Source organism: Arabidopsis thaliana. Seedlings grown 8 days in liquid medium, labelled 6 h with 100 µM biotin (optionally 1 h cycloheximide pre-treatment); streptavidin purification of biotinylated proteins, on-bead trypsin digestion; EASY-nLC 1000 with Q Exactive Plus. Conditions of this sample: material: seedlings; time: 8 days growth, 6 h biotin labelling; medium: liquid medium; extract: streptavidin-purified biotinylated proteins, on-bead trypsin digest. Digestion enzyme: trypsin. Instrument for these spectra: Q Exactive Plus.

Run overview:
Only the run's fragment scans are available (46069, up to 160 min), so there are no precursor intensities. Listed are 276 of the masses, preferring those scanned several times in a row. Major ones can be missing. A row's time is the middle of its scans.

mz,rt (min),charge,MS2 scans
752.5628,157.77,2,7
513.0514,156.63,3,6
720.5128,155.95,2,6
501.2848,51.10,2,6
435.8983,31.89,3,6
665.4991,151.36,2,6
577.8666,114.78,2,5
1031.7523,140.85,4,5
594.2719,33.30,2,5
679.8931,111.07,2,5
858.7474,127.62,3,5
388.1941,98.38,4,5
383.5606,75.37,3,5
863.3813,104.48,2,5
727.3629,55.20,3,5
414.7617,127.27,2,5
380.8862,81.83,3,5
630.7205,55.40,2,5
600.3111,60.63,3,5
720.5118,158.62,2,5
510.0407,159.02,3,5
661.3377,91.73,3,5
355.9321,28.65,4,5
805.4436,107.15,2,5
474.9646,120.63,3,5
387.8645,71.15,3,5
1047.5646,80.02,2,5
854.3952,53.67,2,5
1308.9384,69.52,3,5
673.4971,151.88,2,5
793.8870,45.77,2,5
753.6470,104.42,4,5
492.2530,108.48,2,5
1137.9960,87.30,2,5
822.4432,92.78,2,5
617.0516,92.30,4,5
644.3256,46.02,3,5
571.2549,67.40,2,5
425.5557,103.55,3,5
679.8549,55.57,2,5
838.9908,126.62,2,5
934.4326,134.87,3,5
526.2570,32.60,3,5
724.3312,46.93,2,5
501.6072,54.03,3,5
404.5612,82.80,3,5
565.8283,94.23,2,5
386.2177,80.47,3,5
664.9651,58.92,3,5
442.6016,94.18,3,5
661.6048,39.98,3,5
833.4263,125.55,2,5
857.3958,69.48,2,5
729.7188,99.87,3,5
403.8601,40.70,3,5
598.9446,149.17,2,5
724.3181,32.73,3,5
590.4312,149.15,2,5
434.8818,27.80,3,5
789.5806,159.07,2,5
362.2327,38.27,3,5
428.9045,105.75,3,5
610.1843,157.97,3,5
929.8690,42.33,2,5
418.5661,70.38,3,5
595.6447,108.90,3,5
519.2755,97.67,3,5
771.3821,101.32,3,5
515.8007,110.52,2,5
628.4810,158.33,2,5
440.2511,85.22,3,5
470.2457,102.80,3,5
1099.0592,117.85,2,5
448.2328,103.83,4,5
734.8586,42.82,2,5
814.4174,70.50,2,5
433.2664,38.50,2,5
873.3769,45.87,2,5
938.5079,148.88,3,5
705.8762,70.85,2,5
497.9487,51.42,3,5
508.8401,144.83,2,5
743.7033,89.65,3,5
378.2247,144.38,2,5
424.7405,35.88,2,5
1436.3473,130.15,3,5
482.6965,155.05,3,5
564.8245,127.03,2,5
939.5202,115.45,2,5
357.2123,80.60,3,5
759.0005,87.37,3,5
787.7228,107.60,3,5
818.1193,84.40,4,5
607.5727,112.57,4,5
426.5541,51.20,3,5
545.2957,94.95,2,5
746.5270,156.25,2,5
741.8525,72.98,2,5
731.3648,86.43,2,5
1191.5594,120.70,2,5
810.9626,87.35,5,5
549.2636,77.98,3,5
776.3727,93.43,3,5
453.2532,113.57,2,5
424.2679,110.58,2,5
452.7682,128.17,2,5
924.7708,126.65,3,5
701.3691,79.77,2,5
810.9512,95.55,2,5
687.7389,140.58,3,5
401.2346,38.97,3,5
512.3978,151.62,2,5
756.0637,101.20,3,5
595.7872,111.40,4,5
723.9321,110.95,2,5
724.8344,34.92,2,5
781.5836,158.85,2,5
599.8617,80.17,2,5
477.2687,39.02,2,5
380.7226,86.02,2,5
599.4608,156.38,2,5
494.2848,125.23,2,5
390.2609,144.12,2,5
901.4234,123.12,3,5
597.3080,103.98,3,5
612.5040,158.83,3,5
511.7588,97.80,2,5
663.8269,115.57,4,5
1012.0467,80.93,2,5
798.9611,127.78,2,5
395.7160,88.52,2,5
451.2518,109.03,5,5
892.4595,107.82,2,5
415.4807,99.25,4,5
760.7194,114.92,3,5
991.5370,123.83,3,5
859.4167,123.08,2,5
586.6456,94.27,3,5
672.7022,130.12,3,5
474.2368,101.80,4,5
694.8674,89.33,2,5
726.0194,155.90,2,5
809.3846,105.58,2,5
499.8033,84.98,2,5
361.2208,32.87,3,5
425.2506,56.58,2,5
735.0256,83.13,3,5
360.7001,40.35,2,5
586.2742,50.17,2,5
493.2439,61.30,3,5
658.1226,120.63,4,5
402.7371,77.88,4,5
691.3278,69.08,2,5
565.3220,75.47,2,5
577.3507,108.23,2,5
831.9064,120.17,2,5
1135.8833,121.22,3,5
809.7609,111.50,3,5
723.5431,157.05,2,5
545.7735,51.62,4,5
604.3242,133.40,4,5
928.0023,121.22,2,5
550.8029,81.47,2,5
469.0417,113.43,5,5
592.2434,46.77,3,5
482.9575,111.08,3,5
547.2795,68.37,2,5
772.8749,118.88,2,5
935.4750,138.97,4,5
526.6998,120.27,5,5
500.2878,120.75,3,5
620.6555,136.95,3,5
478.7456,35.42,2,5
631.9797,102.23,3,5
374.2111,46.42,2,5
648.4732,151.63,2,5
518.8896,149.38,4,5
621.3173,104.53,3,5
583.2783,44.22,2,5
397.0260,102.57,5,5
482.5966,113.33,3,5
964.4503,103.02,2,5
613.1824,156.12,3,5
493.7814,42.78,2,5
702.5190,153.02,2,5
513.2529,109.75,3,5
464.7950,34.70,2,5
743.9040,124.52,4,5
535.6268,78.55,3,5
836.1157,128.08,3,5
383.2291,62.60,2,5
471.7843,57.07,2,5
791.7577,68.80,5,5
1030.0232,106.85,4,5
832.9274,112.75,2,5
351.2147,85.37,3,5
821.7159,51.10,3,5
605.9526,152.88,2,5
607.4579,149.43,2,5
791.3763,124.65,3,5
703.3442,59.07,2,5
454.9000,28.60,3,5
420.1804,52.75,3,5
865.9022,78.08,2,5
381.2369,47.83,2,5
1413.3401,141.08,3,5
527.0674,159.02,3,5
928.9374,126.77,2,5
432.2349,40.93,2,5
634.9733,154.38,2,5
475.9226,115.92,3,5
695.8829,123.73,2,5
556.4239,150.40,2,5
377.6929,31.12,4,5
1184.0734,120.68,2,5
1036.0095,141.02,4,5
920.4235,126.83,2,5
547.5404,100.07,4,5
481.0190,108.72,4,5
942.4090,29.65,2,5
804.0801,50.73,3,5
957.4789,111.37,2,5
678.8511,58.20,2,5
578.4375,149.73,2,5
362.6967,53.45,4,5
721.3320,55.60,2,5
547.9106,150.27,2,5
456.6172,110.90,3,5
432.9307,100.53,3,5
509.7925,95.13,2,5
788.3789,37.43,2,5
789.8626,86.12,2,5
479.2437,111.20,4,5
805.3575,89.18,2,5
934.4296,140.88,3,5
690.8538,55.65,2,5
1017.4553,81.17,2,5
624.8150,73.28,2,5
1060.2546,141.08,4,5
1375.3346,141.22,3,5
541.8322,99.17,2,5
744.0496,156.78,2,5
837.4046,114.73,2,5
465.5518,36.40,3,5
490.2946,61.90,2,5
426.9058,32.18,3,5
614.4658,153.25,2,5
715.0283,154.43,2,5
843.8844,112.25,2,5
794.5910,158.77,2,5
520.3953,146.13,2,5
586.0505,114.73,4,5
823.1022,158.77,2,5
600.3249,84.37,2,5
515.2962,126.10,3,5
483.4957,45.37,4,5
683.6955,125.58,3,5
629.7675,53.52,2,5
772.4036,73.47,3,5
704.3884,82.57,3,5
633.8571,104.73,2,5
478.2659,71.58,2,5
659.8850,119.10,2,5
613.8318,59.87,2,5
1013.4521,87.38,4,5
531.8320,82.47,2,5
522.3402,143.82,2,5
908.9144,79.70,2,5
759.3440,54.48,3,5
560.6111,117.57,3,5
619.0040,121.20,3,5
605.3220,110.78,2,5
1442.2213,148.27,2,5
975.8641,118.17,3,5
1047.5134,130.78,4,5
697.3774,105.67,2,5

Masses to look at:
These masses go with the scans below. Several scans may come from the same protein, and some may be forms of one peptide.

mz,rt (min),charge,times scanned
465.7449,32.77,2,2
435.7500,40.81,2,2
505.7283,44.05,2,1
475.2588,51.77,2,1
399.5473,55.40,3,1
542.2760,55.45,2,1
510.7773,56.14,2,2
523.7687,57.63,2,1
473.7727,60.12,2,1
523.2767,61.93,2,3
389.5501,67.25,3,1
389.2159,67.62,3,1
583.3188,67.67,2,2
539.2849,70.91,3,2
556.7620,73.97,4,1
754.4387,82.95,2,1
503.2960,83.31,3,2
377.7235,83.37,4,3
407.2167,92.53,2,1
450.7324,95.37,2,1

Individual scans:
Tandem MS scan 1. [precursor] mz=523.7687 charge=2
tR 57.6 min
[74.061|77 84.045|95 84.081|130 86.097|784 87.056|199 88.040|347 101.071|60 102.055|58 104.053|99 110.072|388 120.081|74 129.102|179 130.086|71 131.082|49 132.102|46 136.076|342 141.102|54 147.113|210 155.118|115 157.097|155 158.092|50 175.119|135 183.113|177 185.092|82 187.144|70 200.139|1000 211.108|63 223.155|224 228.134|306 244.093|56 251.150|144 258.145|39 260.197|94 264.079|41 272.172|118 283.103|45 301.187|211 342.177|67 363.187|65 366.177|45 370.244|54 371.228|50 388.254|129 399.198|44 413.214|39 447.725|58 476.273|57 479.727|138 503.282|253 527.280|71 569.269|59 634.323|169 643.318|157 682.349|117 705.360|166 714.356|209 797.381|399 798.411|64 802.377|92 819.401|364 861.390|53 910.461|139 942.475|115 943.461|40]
Peak annotations: 147.11 [y(1) +K], 260.20 [y(2) +L], 388.25 [y(3) +Q], 503.28 [y(4) +N[+0.9840]], 634.32 [y(5) +M], 705.36 [y(6) +A], 819.40 [y(7) +N], 228.13 [b(2) +NL], 342.18 [b(3) +N], 413.21 [b(4) +A], 129.10 [y(1)-H2O], 130.09 [y(1)-NH3], 370.24 [y(3)-H2O], 371.23 [y(3)-NH3], 802.38 [y(7)-NH3], 211.11 [b(2)-NH3], 87.06 [a(1)], 200.14 [a(2)], 244.09 [int. N[+0.9840]Q], 84.05 [Q-NH3 immonium], 84.08 [K-NH3 immonium], 86.10 [L/I immonium], 101.07 [Q immonium], 104.05 [M immonium]
Call: NLNAMN[+0.9840]QLK (confidence 99%)
From: Fructose-bisphosphate aldolase 8, cytosolic (FBA8, Q9LF98) (or a close relative)

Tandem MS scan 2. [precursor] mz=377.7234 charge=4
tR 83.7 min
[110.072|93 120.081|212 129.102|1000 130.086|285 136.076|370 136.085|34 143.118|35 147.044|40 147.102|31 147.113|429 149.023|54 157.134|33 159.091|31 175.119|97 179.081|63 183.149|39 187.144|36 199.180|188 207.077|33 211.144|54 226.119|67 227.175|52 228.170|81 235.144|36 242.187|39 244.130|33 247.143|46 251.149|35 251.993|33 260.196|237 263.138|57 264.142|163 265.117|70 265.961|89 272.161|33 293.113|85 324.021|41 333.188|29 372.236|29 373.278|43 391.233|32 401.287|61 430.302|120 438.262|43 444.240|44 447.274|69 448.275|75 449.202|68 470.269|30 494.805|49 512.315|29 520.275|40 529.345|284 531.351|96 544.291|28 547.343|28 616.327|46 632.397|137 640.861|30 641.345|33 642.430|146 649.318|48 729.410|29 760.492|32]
Peak annotations: 147.11 [y(1) +K], 260.20 [y(2) +I], 373.28 [y(3) +L], 187.14 [y(3)^2], 430.30 [y(4) +G], 531.35 [y(5) +T], 632.40 [y(6) +T], 760.49 [y(7) +K], 438.26 [y(8)^2 +D], 494.81 [y(9)^2 +L], 640.86 [y(11)^2 +YE], 470.27 [y(12)^3 +K], 228.17 [b(2) +VK], 391.23 [b(3) +Y], 520.28 [b(4) +E], 129.10 [y(1)-H2O], 130.09 [y(1)-NH3], 242.19 [y(2)-H2O], 372.24 [y(7)-NH3^2], 211.14 [b(2)-NH3], 616.33 [b(5)-NH3], 272.16 [int. TGL], 136.08 [Y immonium]
Call: VKYELDKTTGLIK (confidence 99%)
From: Soluble inorganic pyrophosphatase 4 (PPA4, Q9LFF9)

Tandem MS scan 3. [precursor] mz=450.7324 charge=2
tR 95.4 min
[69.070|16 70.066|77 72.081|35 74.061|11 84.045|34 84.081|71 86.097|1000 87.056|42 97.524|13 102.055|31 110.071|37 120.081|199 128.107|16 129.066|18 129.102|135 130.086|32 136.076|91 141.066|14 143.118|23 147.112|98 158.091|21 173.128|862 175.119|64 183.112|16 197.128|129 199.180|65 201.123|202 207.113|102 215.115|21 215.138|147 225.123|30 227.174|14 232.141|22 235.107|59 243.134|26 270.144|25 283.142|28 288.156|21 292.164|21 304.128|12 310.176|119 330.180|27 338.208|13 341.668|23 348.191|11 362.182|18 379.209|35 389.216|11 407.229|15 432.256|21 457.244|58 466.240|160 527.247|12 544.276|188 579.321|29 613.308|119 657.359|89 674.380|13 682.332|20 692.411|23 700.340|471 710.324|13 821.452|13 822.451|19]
Peak annotations: 175.12 [y(1) +R], 232.14 [y(2) +G], 379.21 [y(3) +F], 466.24 [y(4) +S], 613.31 [y(5) +F], 700.34 [y(6) +S], 201.12 [b(2) +SL], 288.16 [b(3) +S], 158.09 [y(1)-NH3], 215.12 [y(2)-NH3], 362.18 [y(3)-NH3], 682.33 [y(6)-H2O], 341.67 [y(6)-H2O^2], 183.11 [b(2)-H2O], 270.14 [b(3)-H2O], 173.13 [a(2)], 207.11 [int. SF-CO], 235.11 [int. SF], 330.18 [int. LSF-H2O], 348.19 [int. LSF], 86.10 [L/I immonium], 120.08 [F immonium]
Call: SLSFSFGR (confidence 99%)
From: Fructose-bisphosphate aldolase 8, cytosolic (FBA8, Q9LF98) (or a close relative)

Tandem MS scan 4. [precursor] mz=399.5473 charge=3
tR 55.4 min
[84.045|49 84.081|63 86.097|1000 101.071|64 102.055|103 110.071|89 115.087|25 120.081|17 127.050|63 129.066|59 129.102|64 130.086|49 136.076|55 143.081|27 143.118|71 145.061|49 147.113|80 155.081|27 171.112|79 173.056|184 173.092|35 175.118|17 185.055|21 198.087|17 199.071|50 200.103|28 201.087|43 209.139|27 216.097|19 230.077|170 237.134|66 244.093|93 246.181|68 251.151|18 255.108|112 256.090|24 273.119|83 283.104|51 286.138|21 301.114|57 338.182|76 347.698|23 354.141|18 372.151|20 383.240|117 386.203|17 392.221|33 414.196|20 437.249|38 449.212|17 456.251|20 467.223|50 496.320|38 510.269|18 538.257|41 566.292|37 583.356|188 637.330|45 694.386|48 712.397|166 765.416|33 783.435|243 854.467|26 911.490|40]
Peak annotations: 147.11 [y(1) +K], 246.18 [y(2) +V], 383.24 [y(3) +H], 496.32 [y(4) +L], 583.36 [y(5) +S], 712.40 [y(6) +E], 783.44 [y(7) +A], 392.22 [y(7)^2], 854.47 [y(8) +A], 911.49 [y(9) +G], 456.25 [y(9)^2], 171.11 [b(2) +LG], 286.14 [b(3) +D], 414.20 [b(5) +GA], 129.10 [y(1)-H2O], 130.09 [y(1)-NH3], 694.39 [y(6)-H2O], 347.70 [y(6)-H2O^2], 467.22 [b(6)-H2O], 143.12 [a(2)], 386.20 [a(5)], 101.07 [int. GA-CO], 115.09 [int. AA-CO], 129.07 [int. GA], 143.08 [int. AA], 145.06 [int. GD-CO], 173.06 [int. GD], 173.09 [int. AE-CO], 200.10 [int. GAA], 201.09 [int. AE], 209.14 [int. HV-CO], 230.08 [int. GDG], 237.13 [int. HV], 244.09 [int. DGA], 251.15 [int. LH], 301.11 [int. GDGA], 338.18 [int. SLH], 437.25 [int. SLHV], 84.05 [E-H2O immonium], 84.08 [K-NH3 immonium], 86.10 [L/I immonium], 102.06 [E immonium], 110.07 [H immonium]
Call: LGDGAAESLHVK (confidence 99%)
From: Fructose-bisphosphate aldolase 8, cytosolic (FBA8, Q9LF98)

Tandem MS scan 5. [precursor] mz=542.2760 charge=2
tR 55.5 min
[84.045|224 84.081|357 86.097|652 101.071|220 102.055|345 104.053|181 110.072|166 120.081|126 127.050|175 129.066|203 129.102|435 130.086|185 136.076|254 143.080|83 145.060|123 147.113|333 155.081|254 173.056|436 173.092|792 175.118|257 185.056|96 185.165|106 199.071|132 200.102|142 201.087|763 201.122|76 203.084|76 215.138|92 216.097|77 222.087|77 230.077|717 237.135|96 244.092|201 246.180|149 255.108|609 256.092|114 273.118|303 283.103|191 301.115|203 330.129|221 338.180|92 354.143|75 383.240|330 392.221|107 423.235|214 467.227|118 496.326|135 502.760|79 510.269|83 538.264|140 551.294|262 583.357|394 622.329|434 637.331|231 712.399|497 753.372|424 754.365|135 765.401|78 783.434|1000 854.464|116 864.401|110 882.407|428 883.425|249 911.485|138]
Against scan 4, the neutral mass is about 113.08 Da lighter. The peaks in common include scan 4's y(3), y(4), y(5), y(6), y(7), y(7)^2, y(8) and y(9). Moved by the same mass: scan 4's b(3) to 173.06 (b(2) here), b(5) to 301.12 (b(4) here).
Peak annotations: 147.11 [y(1) +K], 246.18 [y(2) +V], 383.24 [y(3) +H], 496.33 [y(4) +L], 583.36 [y(5) +S], 712.40 [y(6) +E], 783.43 [y(7) +A], 392.22 [y(7)^2], 854.46 [y(8) +A], 911.49 [y(9) +G], 173.06 [b(2) +GD], 230.08 [b(3) +G], 301.12 [b(4) +A], 129.10 [y(1)-H2O], 130.09 [y(1)-NH3], 283.10 [b(4)-H2O], 354.14 [b(5)-H2O], 145.06 [a(2)], 273.12 [a(4)], 200.10 [int. GAA], 244.09 [int. DGA], 338.18 [int. SLH], 467.23 [int. ESLH], 84.05 [E-H2O immonium], 84.08 [K-NH3 immonium], 86.10 [L/I immonium], 102.06 [E immonium], 110.07 [H immonium]
Call: GDGAAESLHVK (confidence 99%)
From: Fructose-bisphosphate aldolase 8, cytosolic (FBA8, Q9LF98)

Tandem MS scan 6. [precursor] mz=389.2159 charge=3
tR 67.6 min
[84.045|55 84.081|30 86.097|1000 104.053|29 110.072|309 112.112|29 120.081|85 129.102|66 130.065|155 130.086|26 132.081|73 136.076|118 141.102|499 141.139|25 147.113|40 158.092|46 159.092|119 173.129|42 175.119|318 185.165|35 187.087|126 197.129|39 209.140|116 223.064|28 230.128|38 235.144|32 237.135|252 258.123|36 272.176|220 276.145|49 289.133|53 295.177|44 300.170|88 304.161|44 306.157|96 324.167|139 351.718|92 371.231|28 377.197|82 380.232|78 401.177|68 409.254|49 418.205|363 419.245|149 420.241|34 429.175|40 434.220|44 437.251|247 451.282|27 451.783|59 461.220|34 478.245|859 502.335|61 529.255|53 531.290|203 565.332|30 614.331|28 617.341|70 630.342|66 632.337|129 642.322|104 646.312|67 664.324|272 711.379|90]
Peak annotations: 175.12 [y(1) +R], 304.16 [y(2) +E], 418.21 [y(3) +N], 531.29 [y(4) +L], 632.34 [y(5) +T], 237.14 [b(2) +HV], 324.17 [b(3) +S], 437.25 [b(4) +L], 158.09 [y(1)-NH3], 401.18 [y(3)-NH3], 614.33 [y(5)-H2O], 711.38 [y(6)-H2O], 306.16 [b(3)-H2O], 419.25 [b(4)-H2O], 617.34 [b(6)-H2O], 209.14 [a(2)], 409.25 [a(4)], 84.05 [E-H2O immonium], 86.10 [L/I immonium], 110.07 [H immonium]
Call: HVSLPTLNER (confidence 99%)
From: Soluble inorganic pyrophosphatase 4 (PPA4, Q9LFF9)

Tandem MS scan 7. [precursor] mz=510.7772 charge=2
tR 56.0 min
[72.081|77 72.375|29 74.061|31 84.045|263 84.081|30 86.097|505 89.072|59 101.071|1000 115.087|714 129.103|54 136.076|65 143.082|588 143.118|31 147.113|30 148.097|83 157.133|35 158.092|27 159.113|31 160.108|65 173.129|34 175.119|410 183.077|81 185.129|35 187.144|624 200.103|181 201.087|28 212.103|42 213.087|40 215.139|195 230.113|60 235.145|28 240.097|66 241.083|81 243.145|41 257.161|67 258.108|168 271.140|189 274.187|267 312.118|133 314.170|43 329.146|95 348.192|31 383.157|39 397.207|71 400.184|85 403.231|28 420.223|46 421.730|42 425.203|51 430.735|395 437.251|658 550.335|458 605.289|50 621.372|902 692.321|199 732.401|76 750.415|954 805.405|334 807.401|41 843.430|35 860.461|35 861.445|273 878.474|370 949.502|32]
Peak annotations: 175.12 [y(1) +R], 274.19 [y(2) +V], 437.25 [y(3) +Y], 550.34 [y(4) +L], 621.37 [y(5) +A], 750.42 [y(6) +E], 878.47 [y(7) +Q], 949.50 [y(8) +A], 143.08 [b(2) +AA], 271.14 [b(3) +Q], 400.18 [b(4) +E], 158.09 [y(1)-NH3], 257.16 [y(2)-NH3], 420.22 [y(3)-NH3], 732.40 [y(6)-H2O], 860.46 [y(7)-H2O], 861.45 [y(7)-NH3], 430.74 [y(7)-H2O^2], 383.16 [b(4)-NH3], 115.09 [a(2)], 243.15 [a(3)], 157.13 [int. AL-CO], 183.08 [int. EA-H2O], 185.13 [int. AL], 200.10 [int. AQ], 201.09 [int. EA], 230.11 [int. QE-CO], 240.10 [int. QE-H2O], 258.11 [int. QE], 314.17 [int. EAL], 329.15 [int. AQE], 348.19 [int. ALY], 72.08 [V immonium], 84.05 [E-H2O immonium], 86.10 [L/I immonium], 101.07 [Q immonium], 136.08 [Y immonium]
Call: AAQEALYVR (confidence 99%)
From: Fructose-bisphosphate aldolase 8, cytosolic (FBA8, Q9LF98)

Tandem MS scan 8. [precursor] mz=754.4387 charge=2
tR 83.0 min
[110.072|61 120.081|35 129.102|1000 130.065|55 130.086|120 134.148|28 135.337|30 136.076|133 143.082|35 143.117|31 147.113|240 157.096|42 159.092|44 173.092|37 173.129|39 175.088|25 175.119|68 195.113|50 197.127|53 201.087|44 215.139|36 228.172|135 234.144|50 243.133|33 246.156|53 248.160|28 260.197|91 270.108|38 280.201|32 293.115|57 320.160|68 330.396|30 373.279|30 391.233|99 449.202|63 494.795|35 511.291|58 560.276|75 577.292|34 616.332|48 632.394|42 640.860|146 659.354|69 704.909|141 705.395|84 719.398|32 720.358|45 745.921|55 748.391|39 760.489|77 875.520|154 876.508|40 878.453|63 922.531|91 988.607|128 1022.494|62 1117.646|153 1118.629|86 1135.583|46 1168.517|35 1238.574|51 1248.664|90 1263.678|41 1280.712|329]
Same neutral mass as scan 2, in a different charge state. Recurring here: that scan's b(2), b(3), y(1), y(2), y(3), y(6), y(7) and y(11)^2.
Peak annotations: 147.11 [y(1) +K], 260.20 [y(2) +I], 373.28 [y(3) +L], 632.39 [y(6) +TTG], 760.49 [y(7) +K], 875.52 [y(8) +D], 988.61 [y(9) +L], 1117.65 [y(10) +E], 1280.71 [y(11) +Y], 640.86 [y(11)^2], 704.91 [y(12)^2 +K], 228.17 [b(2) +VK], 391.23 [b(3) +Y], 748.39 [b(6) +ELD], 1135.58 [b(10)], 1248.66 [b(11) +L], 129.10 [y(1)-H2O], 130.09 [y(1)-NH3], 1263.68 [y(11)-NH3], 616.33 [b(5)-NH3], 745.92 [p-NH3^2], 215.14 [int. EL-CO], 243.13 [int. EL], 293.12 [int. YE], 136.08 [Y immonium]
Call: VKYELDKTTGLIK (confidence 99%)
From: Soluble inorganic pyrophosphatase 4 (PPA4, Q9LFF9)

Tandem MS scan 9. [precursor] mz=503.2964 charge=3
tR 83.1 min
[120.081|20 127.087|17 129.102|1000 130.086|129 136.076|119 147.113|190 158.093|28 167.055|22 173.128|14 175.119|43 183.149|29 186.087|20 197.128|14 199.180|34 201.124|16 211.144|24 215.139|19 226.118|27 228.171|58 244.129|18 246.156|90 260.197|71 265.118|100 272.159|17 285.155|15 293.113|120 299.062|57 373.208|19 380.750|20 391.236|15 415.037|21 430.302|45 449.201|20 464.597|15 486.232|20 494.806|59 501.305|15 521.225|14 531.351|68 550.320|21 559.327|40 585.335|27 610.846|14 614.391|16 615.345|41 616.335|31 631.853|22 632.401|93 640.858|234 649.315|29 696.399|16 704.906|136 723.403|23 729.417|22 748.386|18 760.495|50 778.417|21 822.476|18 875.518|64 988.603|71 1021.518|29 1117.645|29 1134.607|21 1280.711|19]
Same neutral mass as scan 2, in a different charge state. Recurring here: that scan's y(1), y(2), y(4), y(5), y(6), y(7), y(9)^2 and y(11)^2.
Peak annotations: 147.11 [y(1) +K], 260.20 [y(2) +I], 430.30 [y(4) +GL], 531.35 [y(5) +T], 632.40 [y(6) +T], 760.50 [y(7) +K], 380.75 [y(7)^2], 875.52 [y(8) +D], 988.60 [y(9) +L], 494.81 [y(9)^2], 1117.65 [y(10) +E], 559.33 [y(10)^2], 1280.71 [y(11) +Y], 640.86 [y(11)^2], 704.91 [y(12)^2 +K], 228.17 [b(2) +VK], 391.24 [b(3) +Y], 748.39 [b(6) +ELD], 129.10 [y(1)-H2O], 130.09 [y(1)-NH3], 614.39 [y(6)-H2O], 550.32 [y(10)-H2O^2], 631.85 [y(11)-H2O^2], 696.40 [y(12)-NH3^2], 211.14 [b(2)-NH3], 615.35 [b(5)-H2O], 616.34 [b(5)-NH3], 244.13 [int. DK], 265.12 [int. YE-CO], 272.16 [int. TGL], 293.11 [int. YE], 373.21 [int. TTGL], 521.23 [int. YELD], 136.08 [Y immonium]
Call: VKYELDKTTGLIK (confidence 99%)
From: Soluble inorganic pyrophosphatase 4 (PPA4, Q9LFF9)

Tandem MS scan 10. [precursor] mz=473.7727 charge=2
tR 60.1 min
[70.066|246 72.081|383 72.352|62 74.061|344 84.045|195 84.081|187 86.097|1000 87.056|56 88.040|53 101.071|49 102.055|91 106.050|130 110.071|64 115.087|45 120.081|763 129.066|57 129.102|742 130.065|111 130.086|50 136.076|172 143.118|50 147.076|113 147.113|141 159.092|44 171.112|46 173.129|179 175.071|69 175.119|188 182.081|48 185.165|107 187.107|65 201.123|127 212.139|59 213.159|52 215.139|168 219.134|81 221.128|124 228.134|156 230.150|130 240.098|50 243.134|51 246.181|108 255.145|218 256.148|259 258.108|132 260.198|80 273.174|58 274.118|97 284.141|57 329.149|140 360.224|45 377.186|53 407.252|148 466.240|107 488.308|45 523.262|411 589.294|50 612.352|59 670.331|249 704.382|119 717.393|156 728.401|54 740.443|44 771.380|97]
Peak annotations: 106.05 [y(1) +S], 219.13 [y(2) +L], 589.29 [y(5) +PWS], 717.39 [y(6) +K], 230.15 [b(2) +TK], 728.40 [b(6)], 88.04 [y(1)-H2O], 201.12 [y(2)-H2O], 212.14 [b(2)-H2O], 74.06 [a(1)], 70.07 [P immonium], 84.08 [K-NH3 immonium], 86.10 [L/I immonium], 159.09 [W immonium]
Call: TKKPWSLS (confidence 50%)
From: Fructose-bisphosphate aldolase 8, cytosolic (FBA8, Q9LF98) (or a close relative), if the peptide is right

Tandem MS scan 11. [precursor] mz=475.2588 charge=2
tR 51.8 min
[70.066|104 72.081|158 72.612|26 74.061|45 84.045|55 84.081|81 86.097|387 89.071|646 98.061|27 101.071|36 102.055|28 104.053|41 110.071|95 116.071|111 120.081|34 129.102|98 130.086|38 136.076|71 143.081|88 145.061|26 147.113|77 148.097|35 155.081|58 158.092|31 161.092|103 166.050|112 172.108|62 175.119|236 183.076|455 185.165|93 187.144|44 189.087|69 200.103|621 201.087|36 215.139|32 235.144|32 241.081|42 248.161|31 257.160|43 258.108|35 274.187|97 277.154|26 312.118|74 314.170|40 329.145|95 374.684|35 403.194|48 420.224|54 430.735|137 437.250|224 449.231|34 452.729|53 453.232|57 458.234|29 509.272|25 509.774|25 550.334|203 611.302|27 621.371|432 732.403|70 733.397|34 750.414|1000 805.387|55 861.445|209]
Compared with scan 7, this peptide measures about 71.04 Da lighter. Recurring here: that scan's y(1), y(2), y(3), y(4), y(5) and y(6). Shifted by that mass: that scan's b(3) to 200.10 (b(2) here), b(4) to 329.15 (b(3) here).
Peak annotations: 175.12 [y(1) +R], 274.19 [y(2) +V], 437.25 [y(3) +Y], 550.33 [y(4) +L], 621.37 [y(5) +A], 750.41 [y(6) +E], 200.10 [b(2) +AQ], 329.15 [b(3) +E], 158.09 [y(1)-NH3], 257.16 [y(2)-NH3], 420.22 [y(3)-NH3], 732.40 [y(6)-H2O], 861.45 [y(7)-NH3], 430.74 [y(7)-H2O^2], 183.08 [b(2)-NH3], 312.12 [b(3)-NH3], 172.11 [a(2)], 201.09 [int. EA], 258.11 [int. QE], 277.15 [int. LY], 314.17 [int. EAL], 72.08 [V immonium], 84.05 [E-H2O immonium], 86.10 [L/I immonium], 101.07 [Q immonium], 102.06 [E immonium], 136.08 [Y immonium]
Call: AQEALYVR (confidence 99%)
From: Fructose-bisphosphate aldolase 8, cytosolic (FBA8, Q9LF98)

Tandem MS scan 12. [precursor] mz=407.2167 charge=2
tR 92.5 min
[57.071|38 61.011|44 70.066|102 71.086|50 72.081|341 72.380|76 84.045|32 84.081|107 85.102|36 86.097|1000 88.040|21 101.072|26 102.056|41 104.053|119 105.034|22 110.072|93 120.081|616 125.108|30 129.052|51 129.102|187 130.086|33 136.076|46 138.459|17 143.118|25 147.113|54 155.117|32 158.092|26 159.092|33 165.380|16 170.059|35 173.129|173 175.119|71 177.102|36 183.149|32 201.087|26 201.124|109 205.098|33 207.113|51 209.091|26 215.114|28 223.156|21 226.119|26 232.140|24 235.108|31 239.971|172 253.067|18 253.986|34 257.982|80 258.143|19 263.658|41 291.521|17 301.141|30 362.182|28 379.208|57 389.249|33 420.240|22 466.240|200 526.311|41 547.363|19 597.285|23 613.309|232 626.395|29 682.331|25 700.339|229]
Against scan 3, this peptide measures about 87.03 Da lighter. The peaks in common include scan 3's y(1), y(2), y(3), y(4), y(5) and y(6). Moved by the same mass: that scan's b(3) to 201.12 (b(2) here).
Peak annotations: 175.12 [y(1) +R], 232.14 [y(2) +G], 379.21 [y(3) +F], 466.24 [y(4) +S], 613.31 [y(5) +F], 700.34 [y(6) +S], 201.12 [b(2) +LS], 158.09 [y(1)-NH3], 215.11 [y(2)-NH3], 362.18 [y(3)-NH3], 682.33 [y(6)-H2O], 173.13 [a(2)], 177.10 [int. FG-CO], 205.10 [int. FG], 207.11 [int. SF-CO], 235.11 [int. SF], 86.10 [L/I immonium], 120.08 [F immonium]
Call: LSFSFGR (confidence 99%)
From: Fructose-bisphosphate aldolase 8, cytosolic (FBA8, Q9LF98) (or a close relative)

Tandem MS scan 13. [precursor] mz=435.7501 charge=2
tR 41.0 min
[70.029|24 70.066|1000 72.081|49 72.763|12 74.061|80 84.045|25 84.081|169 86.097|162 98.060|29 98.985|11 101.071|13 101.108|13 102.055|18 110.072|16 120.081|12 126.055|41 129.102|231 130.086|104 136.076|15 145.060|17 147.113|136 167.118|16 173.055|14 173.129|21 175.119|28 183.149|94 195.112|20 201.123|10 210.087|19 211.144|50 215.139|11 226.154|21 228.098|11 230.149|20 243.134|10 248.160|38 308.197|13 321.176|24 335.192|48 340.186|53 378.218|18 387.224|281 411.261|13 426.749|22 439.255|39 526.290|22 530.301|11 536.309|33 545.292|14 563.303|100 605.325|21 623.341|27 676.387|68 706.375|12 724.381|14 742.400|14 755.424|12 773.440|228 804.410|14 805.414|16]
Peak annotations: 147.11 [y(1) +K], 248.16 [y(2) +T], 335.19 [y(3) +S], 563.30 [y(5) +EV], 676.39 [y(6) +I], 773.44 [y(7) +P], 387.22 [y(7)^2], 195.11 [b(2) +PP], 308.20 [b(3) +I], 536.31 [b(5) +EV], 623.34 [b(6) +S], 724.38 [b(7) +T], 129.10 [y(1)-H2O], 130.09 [y(1)-NH3], 230.15 [y(2)-H2O], 545.29 [y(5)-H2O], 755.42 [y(7)-H2O], 378.22 [y(7)-H2O^2], 605.33 [b(6)-H2O], 706.38 [b(7)-H2O], 167.12 [a(2)], 426.75 [p-H2O^2], 183.15 [int. PI-CO], 211.14 [int. PI], 215.14 [int. IE-CO], 243.13 [int. IE], 340.19 [int. PIE], 439.26 [int. PIEV], 526.29 [int. PIEVS], 70.07 [P immonium], 72.08 [V immonium], 74.06 [T immonium], 84.05 [E-H2O immonium], 84.08 [K-NH3 immonium], 86.10 [L/I immonium], 101.11 [K immonium], 102.06 [E immonium]
Call: PPIEVSTK (confidence 99%)
From: Soluble inorganic pyrophosphatase 4 (PPA4, Q9LFF9)

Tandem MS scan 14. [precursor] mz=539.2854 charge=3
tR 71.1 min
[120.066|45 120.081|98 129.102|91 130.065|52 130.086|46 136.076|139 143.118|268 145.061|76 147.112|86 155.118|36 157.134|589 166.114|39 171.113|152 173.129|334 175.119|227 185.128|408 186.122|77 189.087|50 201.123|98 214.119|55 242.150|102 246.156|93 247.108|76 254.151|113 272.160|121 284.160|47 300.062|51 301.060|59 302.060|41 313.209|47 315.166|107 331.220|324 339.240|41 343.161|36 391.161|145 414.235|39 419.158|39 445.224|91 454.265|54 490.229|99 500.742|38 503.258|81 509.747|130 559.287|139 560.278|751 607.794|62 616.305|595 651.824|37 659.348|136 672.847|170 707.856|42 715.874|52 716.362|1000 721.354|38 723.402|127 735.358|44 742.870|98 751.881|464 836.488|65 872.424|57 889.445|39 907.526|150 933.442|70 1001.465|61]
Peak annotations: 175.12 [y(1) +R], 331.22 [y(2) +R], 166.11 [y(2)^2], 889.45 [y(7)], 445.22 [y(7)^2], 509.75 [y(8)^2 +E], 559.29 [y(9)^2 +V], 616.31 [y(10)^2 +N], 672.85 [y(11)^2 +I], 716.36 [y(12)^2 +S], 751.88 [y(13)^2 +A], 185.13 [b(2) +LA], 272.16 [b(3) +S], 313.21 [y(2)-H2O], 872.42 [y(7)-NH3], 1001.47 [y(8)-NH3], 500.74 [y(8)-H2O^2], 607.79 [y(10)-NH3^2], 707.86 [y(12)-NH3^2], 742.87 [y(13)-H2O^2], 254.15 [b(3)-H2O], 157.13 [a(2)], 173.13 [int. SI-CO], 186.12 [int. NV-CO], 201.12 [int. SI], 214.12 [int. NV], 315.17 [int. SIN], 343.16 [int. NVE], 414.24 [int. SINV]
Call: LASINVENVETN[+0.9840]RR (confidence 95%)
From: Fructose-bisphosphate aldolase 8, cytosolic (FBA8, Q9LF98)

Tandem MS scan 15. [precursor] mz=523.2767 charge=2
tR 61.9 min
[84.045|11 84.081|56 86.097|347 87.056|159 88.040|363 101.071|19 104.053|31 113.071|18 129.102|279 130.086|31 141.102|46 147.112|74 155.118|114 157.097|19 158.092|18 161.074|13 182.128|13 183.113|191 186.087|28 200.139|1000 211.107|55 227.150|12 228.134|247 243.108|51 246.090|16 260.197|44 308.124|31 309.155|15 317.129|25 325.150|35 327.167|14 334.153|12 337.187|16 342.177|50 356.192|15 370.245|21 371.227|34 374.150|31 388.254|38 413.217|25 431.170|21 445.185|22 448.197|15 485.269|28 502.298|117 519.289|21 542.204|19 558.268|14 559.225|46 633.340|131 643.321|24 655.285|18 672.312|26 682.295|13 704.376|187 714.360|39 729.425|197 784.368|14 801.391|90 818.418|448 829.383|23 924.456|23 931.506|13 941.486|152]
Compared with scan 1, this peptide measures about 0.98 Da lighter. Shared peaks include scan 1's b(2), b(3), b(4), y(1), y(2) and y(3). Shifted by that mass: scan 1's y(4) to 502.30, y(5) to 633.34, y(6) to 704.38, y(7) to 818.42.
Peak annotations: 147.11 [y(1) +K], 260.20 [y(2) +L], 388.25 [y(3) +Q], 502.30 [y(4) +N], 633.34 [y(5) +M], 704.38 [y(6) +A], 818.42 [y(7) +N], 931.51 [y(8) +L], 228.13 [b(2) +NL], 342.18 [b(3) +N], 413.22 [b(4) +A], 129.10 [y(1)-H2O], 130.09 [y(1)-NH3], 370.25 [y(3)-H2O], 371.23 [y(3)-NH3], 485.27 [y(4)-NH3], 801.39 [y(7)-NH3], 211.11 [b(2)-NH3], 325.15 [b(3)-NH3], 87.06 [a(1)], 200.14 [a(2)], 158.09 [int. NA-CO], 186.09 [int. NA], 243.11 [int. NQ], 246.09 [int. MN], 317.13 [int. NAM], 356.19 [int. NQL], 374.15 [int. MNQ], 431.17 [int. NAMN], 445.19 [int. AMNQ], 84.05 [Q-NH3 immonium], 84.08 [K-NH3 immonium], 86.10 [L/I immonium], 101.07 [Q immonium], 104.05 [M immonium]
Call: NLNAMNQLK (confidence 99%)
From: Fructose-bisphosphate aldolase 8, cytosolic (FBA8, Q9LF98) (or a close relative)

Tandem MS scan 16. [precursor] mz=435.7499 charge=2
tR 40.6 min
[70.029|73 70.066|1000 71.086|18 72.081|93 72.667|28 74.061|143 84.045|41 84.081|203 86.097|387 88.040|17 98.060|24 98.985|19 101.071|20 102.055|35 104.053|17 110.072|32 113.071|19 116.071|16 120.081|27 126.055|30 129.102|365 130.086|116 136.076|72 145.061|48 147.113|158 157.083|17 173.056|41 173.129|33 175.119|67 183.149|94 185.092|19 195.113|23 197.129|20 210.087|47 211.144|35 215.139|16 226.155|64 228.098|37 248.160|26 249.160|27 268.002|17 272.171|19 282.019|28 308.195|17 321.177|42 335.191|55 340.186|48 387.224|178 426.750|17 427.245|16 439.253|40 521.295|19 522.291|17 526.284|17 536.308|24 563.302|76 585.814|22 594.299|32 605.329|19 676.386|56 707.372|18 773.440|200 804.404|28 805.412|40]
The same precursor as scan 13 and at about the same time. The peaks in common include that scan's b(5), y(1), y(2), y(3), y(5), y(6), y(7) and y(7)^2.
Peak annotations: 147.11 [y(1) +K], 248.16 [y(2) +T], 335.19 [y(3) +S], 563.30 [y(5) +EV], 676.39 [y(6) +I], 773.44 [y(7) +P], 387.22 [y(7)^2], 195.11 [b(2) +PP], 308.20 [b(3) +I], 536.31 [b(5) +EV], 129.10 [y(1)-H2O], 130.09 [y(1)-NH3], 605.33 [b(6)-H2O], 183.15 [int. PI-CO], 211.14 [int. PI], 340.19 [int. PIE], 439.25 [int. PIEV], 526.28 [int. PIEVS], 70.07 [P immonium], 72.08 [V immonium], 74.06 [T immonium], 84.05 [E-H2O immonium], 84.08 [K-NH3 immonium], 86.10 [L/I immonium], 102.06 [E immonium]
Call: PPIEVSTK (confidence 99%)
From: Soluble inorganic pyrophosphatase 4 (PPA4, Q9LFF9)

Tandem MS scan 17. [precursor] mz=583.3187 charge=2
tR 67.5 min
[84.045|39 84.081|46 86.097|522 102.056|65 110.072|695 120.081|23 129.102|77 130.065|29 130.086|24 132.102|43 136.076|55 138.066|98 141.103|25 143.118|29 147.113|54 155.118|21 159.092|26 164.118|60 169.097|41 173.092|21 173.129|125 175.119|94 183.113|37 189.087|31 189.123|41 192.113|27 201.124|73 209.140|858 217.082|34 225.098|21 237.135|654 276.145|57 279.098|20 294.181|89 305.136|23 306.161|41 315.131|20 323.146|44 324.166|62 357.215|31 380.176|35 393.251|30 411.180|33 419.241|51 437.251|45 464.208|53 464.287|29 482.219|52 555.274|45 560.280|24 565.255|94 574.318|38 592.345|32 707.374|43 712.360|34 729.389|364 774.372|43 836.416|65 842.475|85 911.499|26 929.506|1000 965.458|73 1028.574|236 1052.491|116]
Same neutral mass as scan 6, in a different charge state and at about the same time. The peaks in common include that scan's b(2), b(3), b(4) and y(1).
Peak annotations: 175.12 [y(1) +R], 729.39 [y(6)], 842.48 [y(7) +L], 929.51 [y(8) +S], 1028.57 [y(9) +V], 237.14 [b(2) +HV], 324.17 [b(3) +S], 437.25 [b(4) +L], 712.36 [y(6)-NH3], 911.50 [y(8)-H2O], 419.24 [b(4)-H2O], 209.14 [a(2)], 574.32 [p-H2O^2], 555.27 [int. PTLNE], 84.05 [E-H2O immonium], 86.10 [L/I immonium], 102.06 [E immonium], 110.07 [H immonium]
Call: HVSLPTLNER (confidence 99%)
From: Soluble inorganic pyrophosphatase 4 (PPA4, Q9LFF9)
Looks chimeric with: LSEEDQAVFK, 2+, precursor 583.29. Ions: 147.11 [y(1)], 201.12 [b(2)], 294.18 [y(2)], 393.25 [y(3)], 464.29 [y(4)], 592.35 [y(5)], 707.37 [y(6)], 836.42 [y(7)], 965.46 [y(8)], 1052.49 [y(9)]

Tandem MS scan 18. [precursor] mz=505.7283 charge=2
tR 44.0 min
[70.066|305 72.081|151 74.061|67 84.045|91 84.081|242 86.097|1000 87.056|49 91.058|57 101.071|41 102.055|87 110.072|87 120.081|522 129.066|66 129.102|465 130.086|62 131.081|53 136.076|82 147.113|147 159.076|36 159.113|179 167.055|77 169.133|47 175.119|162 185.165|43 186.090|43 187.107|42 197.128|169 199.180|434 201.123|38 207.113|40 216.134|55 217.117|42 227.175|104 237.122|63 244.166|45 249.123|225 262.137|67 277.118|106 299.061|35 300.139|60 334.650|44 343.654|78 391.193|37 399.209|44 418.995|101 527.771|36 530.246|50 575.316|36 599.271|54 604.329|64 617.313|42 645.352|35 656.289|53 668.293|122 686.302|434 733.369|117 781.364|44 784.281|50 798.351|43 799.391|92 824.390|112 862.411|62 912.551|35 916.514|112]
Peak annotations: 175.12 [y(1) +R], 399.21 [y(3) +SH], 530.25 [y(4) +M], 784.28 [y(6) +SS[+79.9663]], 227.18 [b(2) +IL], 599.27 [y(5)-H3PO4], 300.14 [y(5)-H3PO4^2], 686.30 [y(6)-H3PO4], 343.65 [y(6)-H3PO4^2], 799.39 [y(7)-H3PO4], 199.18 [a(2)], 86.10 [L/I immonium], 110.07 [H immonium]
Call: ILSS[+79.9663]MSHR (confidence 98%)
From: Soluble inorganic pyrophosphatase 4 (PPA4, Q9LFF9)

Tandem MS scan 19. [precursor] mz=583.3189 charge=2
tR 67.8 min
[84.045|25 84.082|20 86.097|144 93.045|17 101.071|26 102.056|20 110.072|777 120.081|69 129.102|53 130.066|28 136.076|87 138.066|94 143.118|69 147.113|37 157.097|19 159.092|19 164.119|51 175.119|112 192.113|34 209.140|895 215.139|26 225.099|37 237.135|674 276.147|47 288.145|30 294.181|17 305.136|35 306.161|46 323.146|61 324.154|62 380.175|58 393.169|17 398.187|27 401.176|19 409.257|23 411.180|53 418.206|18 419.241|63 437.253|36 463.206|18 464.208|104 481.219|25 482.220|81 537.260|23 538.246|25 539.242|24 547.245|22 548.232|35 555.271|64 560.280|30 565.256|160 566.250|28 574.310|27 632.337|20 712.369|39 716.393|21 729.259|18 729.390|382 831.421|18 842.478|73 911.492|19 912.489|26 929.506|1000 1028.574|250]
The same precursor as scan 17 and at about the same time. The peaks in common include scan 17's b(2), b(4), y(1), y(6), y(7), y(8) and y(9).
Peak annotations: 175.12 [y(1) +R], 418.21 [y(3) +NE], 632.34 [y(5) +TL], 729.39 [y(6) +P], 842.48 [y(7) +L], 929.51 [y(8) +S], 1028.57 [y(9) +V], 237.14 [b(2) +HV], 437.25 [b(4) +SL], 401.18 [y(3)-NH3], 712.37 [y(6)-NH3], 911.49 [y(8)-H2O], 419.24 [b(4)-H2O], 209.14 [a(2)], 409.26 [a(4)], 574.31 [p-H2O^2], 215.14 [int. TL], 84.05 [E-H2O immonium], 86.10 [L/I immonium], 102.06 [E immonium], 110.07 [H immonium]
Call: HVSLPTLNER (confidence 99%)
From: Soluble inorganic pyrophosphatase 4 (PPA4, Q9LFF9)

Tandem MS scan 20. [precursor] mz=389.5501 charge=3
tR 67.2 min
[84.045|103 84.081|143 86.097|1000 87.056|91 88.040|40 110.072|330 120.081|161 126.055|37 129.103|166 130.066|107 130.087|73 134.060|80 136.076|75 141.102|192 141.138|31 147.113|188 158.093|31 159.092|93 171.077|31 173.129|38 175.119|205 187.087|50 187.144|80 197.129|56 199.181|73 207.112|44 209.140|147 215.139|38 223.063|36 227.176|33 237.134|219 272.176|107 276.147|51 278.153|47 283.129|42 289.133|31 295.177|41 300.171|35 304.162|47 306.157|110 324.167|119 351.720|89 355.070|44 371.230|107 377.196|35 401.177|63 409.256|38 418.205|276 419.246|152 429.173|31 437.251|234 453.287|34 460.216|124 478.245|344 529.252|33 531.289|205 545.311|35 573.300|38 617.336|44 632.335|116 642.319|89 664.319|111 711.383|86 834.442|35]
Peak annotations: 175.12 [y(1) +R], 304.16 [y(2) +E], 418.21 [y(3) +N], 531.29 [y(4) +L], 632.34 [y(5) +T], 237.13 [b(2) +HV], 324.17 [b(3) +S], 437.25 [b(4) +L], 158.09 [y(1)-NH3], 401.18 [y(3)-NH3], 711.38 [y(6)-H2O], 306.16 [b(3)-H2O], 617.34 [b(6)-H2O], 209.14 [a(2)], 409.26 [a(4)], 187.14 [int. TL-CO], 197.13 [int. TL-H2O], 215.14 [int. TL], 84.05 [E-H2O immonium], 86.10 [L/I immonium], 87.06 [N immonium], 110.07 [H immonium]
Call: HVSLPTLNER selected as M+1 (confidence 99%)
From: Soluble inorganic pyrophosphatase 4 (PPA4, Q9LFF9)

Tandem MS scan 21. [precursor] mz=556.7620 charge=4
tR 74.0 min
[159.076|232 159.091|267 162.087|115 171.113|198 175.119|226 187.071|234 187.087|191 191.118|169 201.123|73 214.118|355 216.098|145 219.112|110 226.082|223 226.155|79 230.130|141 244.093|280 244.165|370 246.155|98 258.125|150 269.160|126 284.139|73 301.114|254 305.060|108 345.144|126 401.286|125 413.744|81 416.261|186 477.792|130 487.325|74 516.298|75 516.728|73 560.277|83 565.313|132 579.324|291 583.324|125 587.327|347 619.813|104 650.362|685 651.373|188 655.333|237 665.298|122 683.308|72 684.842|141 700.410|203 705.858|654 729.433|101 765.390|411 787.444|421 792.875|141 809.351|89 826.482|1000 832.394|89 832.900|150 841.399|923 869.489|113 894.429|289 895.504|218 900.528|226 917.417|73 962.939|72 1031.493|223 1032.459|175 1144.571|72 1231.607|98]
Peak annotations: 175.12 [y(1) +R], 246.16 [y(2) +A], 416.26 [y(4) +GL], 579.32 [y(5) +Y], 650.36 [y(6) +A], 765.39 [y(7) +N[+0.9840]], 894.43 [y(8) +E], 1031.49 [y(9) +H], 1144.57 [y(10) +I], 1231.61 [y(11) +S], 684.84 [y(12)^2 +H], 792.88 [y(14)^2 +SE], 841.40 [y(15)^2 +P], 962.94 [y(17)^2 +NE], 171.11 [b(2) +IG], 832.39 [y(15)-H2O^2], 301.11 [int. GEN], 832.90 [y(15)-H2O^2 iso1]
Call: IGENEPSEHSIHEN[+0.9840]AYGLAR (confidence 99%)
From: Fructose-bisphosphate aldolase 8, cytosolic (FBA8, Q9LF98)

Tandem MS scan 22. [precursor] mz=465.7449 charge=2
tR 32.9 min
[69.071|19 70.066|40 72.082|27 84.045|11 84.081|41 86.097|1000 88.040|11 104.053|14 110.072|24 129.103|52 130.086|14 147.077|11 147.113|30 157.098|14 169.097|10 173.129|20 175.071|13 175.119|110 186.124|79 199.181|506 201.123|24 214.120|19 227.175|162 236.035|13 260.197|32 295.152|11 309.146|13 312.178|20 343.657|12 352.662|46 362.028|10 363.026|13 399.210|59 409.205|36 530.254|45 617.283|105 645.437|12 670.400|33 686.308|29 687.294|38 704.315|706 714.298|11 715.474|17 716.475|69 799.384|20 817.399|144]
Against scan 18, the neutral mass is about 79.97 Da lighter. Shared peaks include that scan's b(2), y(1), y(3) and y(4). Moved by the same mass: that scan's y(6) to 704.32.
Peak annotations: 175.12 [y(1) +R], 312.18 [y(2) +H], 399.21 [y(3) +S], 530.25 [y(4) +M], 617.28 [y(5) +S], 309.15 [y(5)^2], 704.32 [y(6) +S], 352.66 [y(6)^2], 817.40 [y(7) +L], 409.21 [y(7)^2], 227.18 [b(2) +IL], 295.15 [y(2)-NH3], 686.31 [y(6)-H2O], 687.29 [y(6)-NH3], 343.66 [y(6)-H2O^2], 799.38 [y(7)-H2O], 199.18 [a(2)], 147.08 [int. SS-CO], 173.13 [int. LS-CO], 175.07 [int. SS], 201.12 [int. LS], 86.10 [L/I immonium], 104.05 [M immonium], 110.07 [H immonium]
Call: ILSSMSHR (confidence 99%)
From: Soluble inorganic pyrophosphatase 4 (PPA4, Q9LFF9)

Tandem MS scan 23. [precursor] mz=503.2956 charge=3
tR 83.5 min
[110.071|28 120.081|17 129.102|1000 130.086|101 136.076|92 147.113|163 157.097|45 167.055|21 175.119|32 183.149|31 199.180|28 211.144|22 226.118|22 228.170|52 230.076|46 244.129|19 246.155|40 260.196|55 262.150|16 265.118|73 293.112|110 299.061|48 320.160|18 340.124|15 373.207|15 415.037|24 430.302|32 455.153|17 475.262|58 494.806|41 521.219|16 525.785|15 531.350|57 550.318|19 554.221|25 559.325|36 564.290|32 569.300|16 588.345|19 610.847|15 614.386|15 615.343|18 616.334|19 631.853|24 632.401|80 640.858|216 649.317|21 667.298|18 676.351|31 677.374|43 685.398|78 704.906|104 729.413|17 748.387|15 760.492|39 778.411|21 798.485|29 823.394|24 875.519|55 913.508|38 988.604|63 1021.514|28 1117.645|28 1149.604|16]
Same neutral mass as scan 2, in a different charge state and at about the same time. The peaks in common include that scan's y(1), y(2), y(4), y(5), y(6), y(7), y(9)^2 and y(11)^2.
Peak annotations: 147.11 [y(1) +K], 260.20 [y(2) +I], 430.30 [y(4) +GL], 531.35 [y(5) +T], 632.40 [y(6) +T], 760.49 [y(7) +K], 875.52 [y(8) +D], 988.60 [y(9) +L], 494.81 [y(9)^2], 1117.65 [y(10) +E], 559.33 [y(10)^2], 640.86 [y(11)^2 +Y], 704.91 [y(12)^2 +K], 228.17 [b(2) +VK], 748.39 [b(6)], 129.10 [y(1)-H2O], 130.09 [y(1)-NH3], 614.39 [y(6)-H2O], 550.32 [y(10)-H2O^2], 631.85 [y(11)-H2O^2], 211.14 [b(2)-NH3], 615.34 [b(5)-H2O], 616.33 [b(5)-NH3], 373.21 [int. TTGL], 136.08 [Y immonium]
Call: VKYELDKTTGLIK (confidence 99%)
From: Soluble inorganic pyrophosphatase 4 (PPA4, Q9LFF9)

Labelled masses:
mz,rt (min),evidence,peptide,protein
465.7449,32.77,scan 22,ILSSMSHR,PPA4
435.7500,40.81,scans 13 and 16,PPIEVSTK,PPA4
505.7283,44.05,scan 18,ILSS[+79.9663]MSHR,PPA4
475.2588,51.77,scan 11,AQEALYVR,FBA8
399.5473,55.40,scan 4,LGDGAAESLHVK,FBA8
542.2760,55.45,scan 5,GDGAAESLHVK,FBA8
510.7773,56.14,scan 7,AAQEALYVR,FBA8
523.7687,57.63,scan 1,NLNAMN[+0.9840]QLK,FBA8 (or a close relative)
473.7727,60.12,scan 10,TKKPWSLS (uncertain),"FBA8 (or a close relative), if the peptide is right"
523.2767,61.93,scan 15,NLNAMNQLK,FBA8 (or a close relative)
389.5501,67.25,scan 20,HVSLPTLNER selected as M+1,PPA4
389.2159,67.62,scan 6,HVSLPTLNER,PPA4
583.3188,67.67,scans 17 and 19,HVSLPTLNER,PPA4
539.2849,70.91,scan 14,LASINVENVETN[+0.9840]RR,FBA8
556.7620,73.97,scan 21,IGENEPSEHSIHEN[+0.9840]AYGLAR,FBA8
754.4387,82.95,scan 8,VKYELDKTTGLIK,PPA4
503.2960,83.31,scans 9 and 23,VKYELDKTTGLIK,PPA4
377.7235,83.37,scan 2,VKYELDKTTGLIK,PPA4
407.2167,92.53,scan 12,LSFSFGR,FBA8 (or a close relative)
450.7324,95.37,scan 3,SLSFSFGR,FBA8 (or a close relative)

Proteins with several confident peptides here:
- Scans 1, 3, 4, 5, 7, 11, 12, 14, 15 and 21: 9 peptides of Fructose-bisphosphate aldolase 8, cytosolic (FBA8, Q9LF98). These scans cover residues 40-53, 149-168, 277-285, 291-298, 317-325 and 343-354 of its 358 residues. 3 of the peptides could also come from a close relative. Scan 10 may belong here too.
- Scans 2, 6, 8, 9, 13, 16, 17, 18, 19, 20, 22 and 23: 4 peptides of Soluble inorganic pyrophosphatase 4 (PPA4, Q9LFF9). These scans cover residues 3-10, 16-33 and 65-77 of its 216 residues.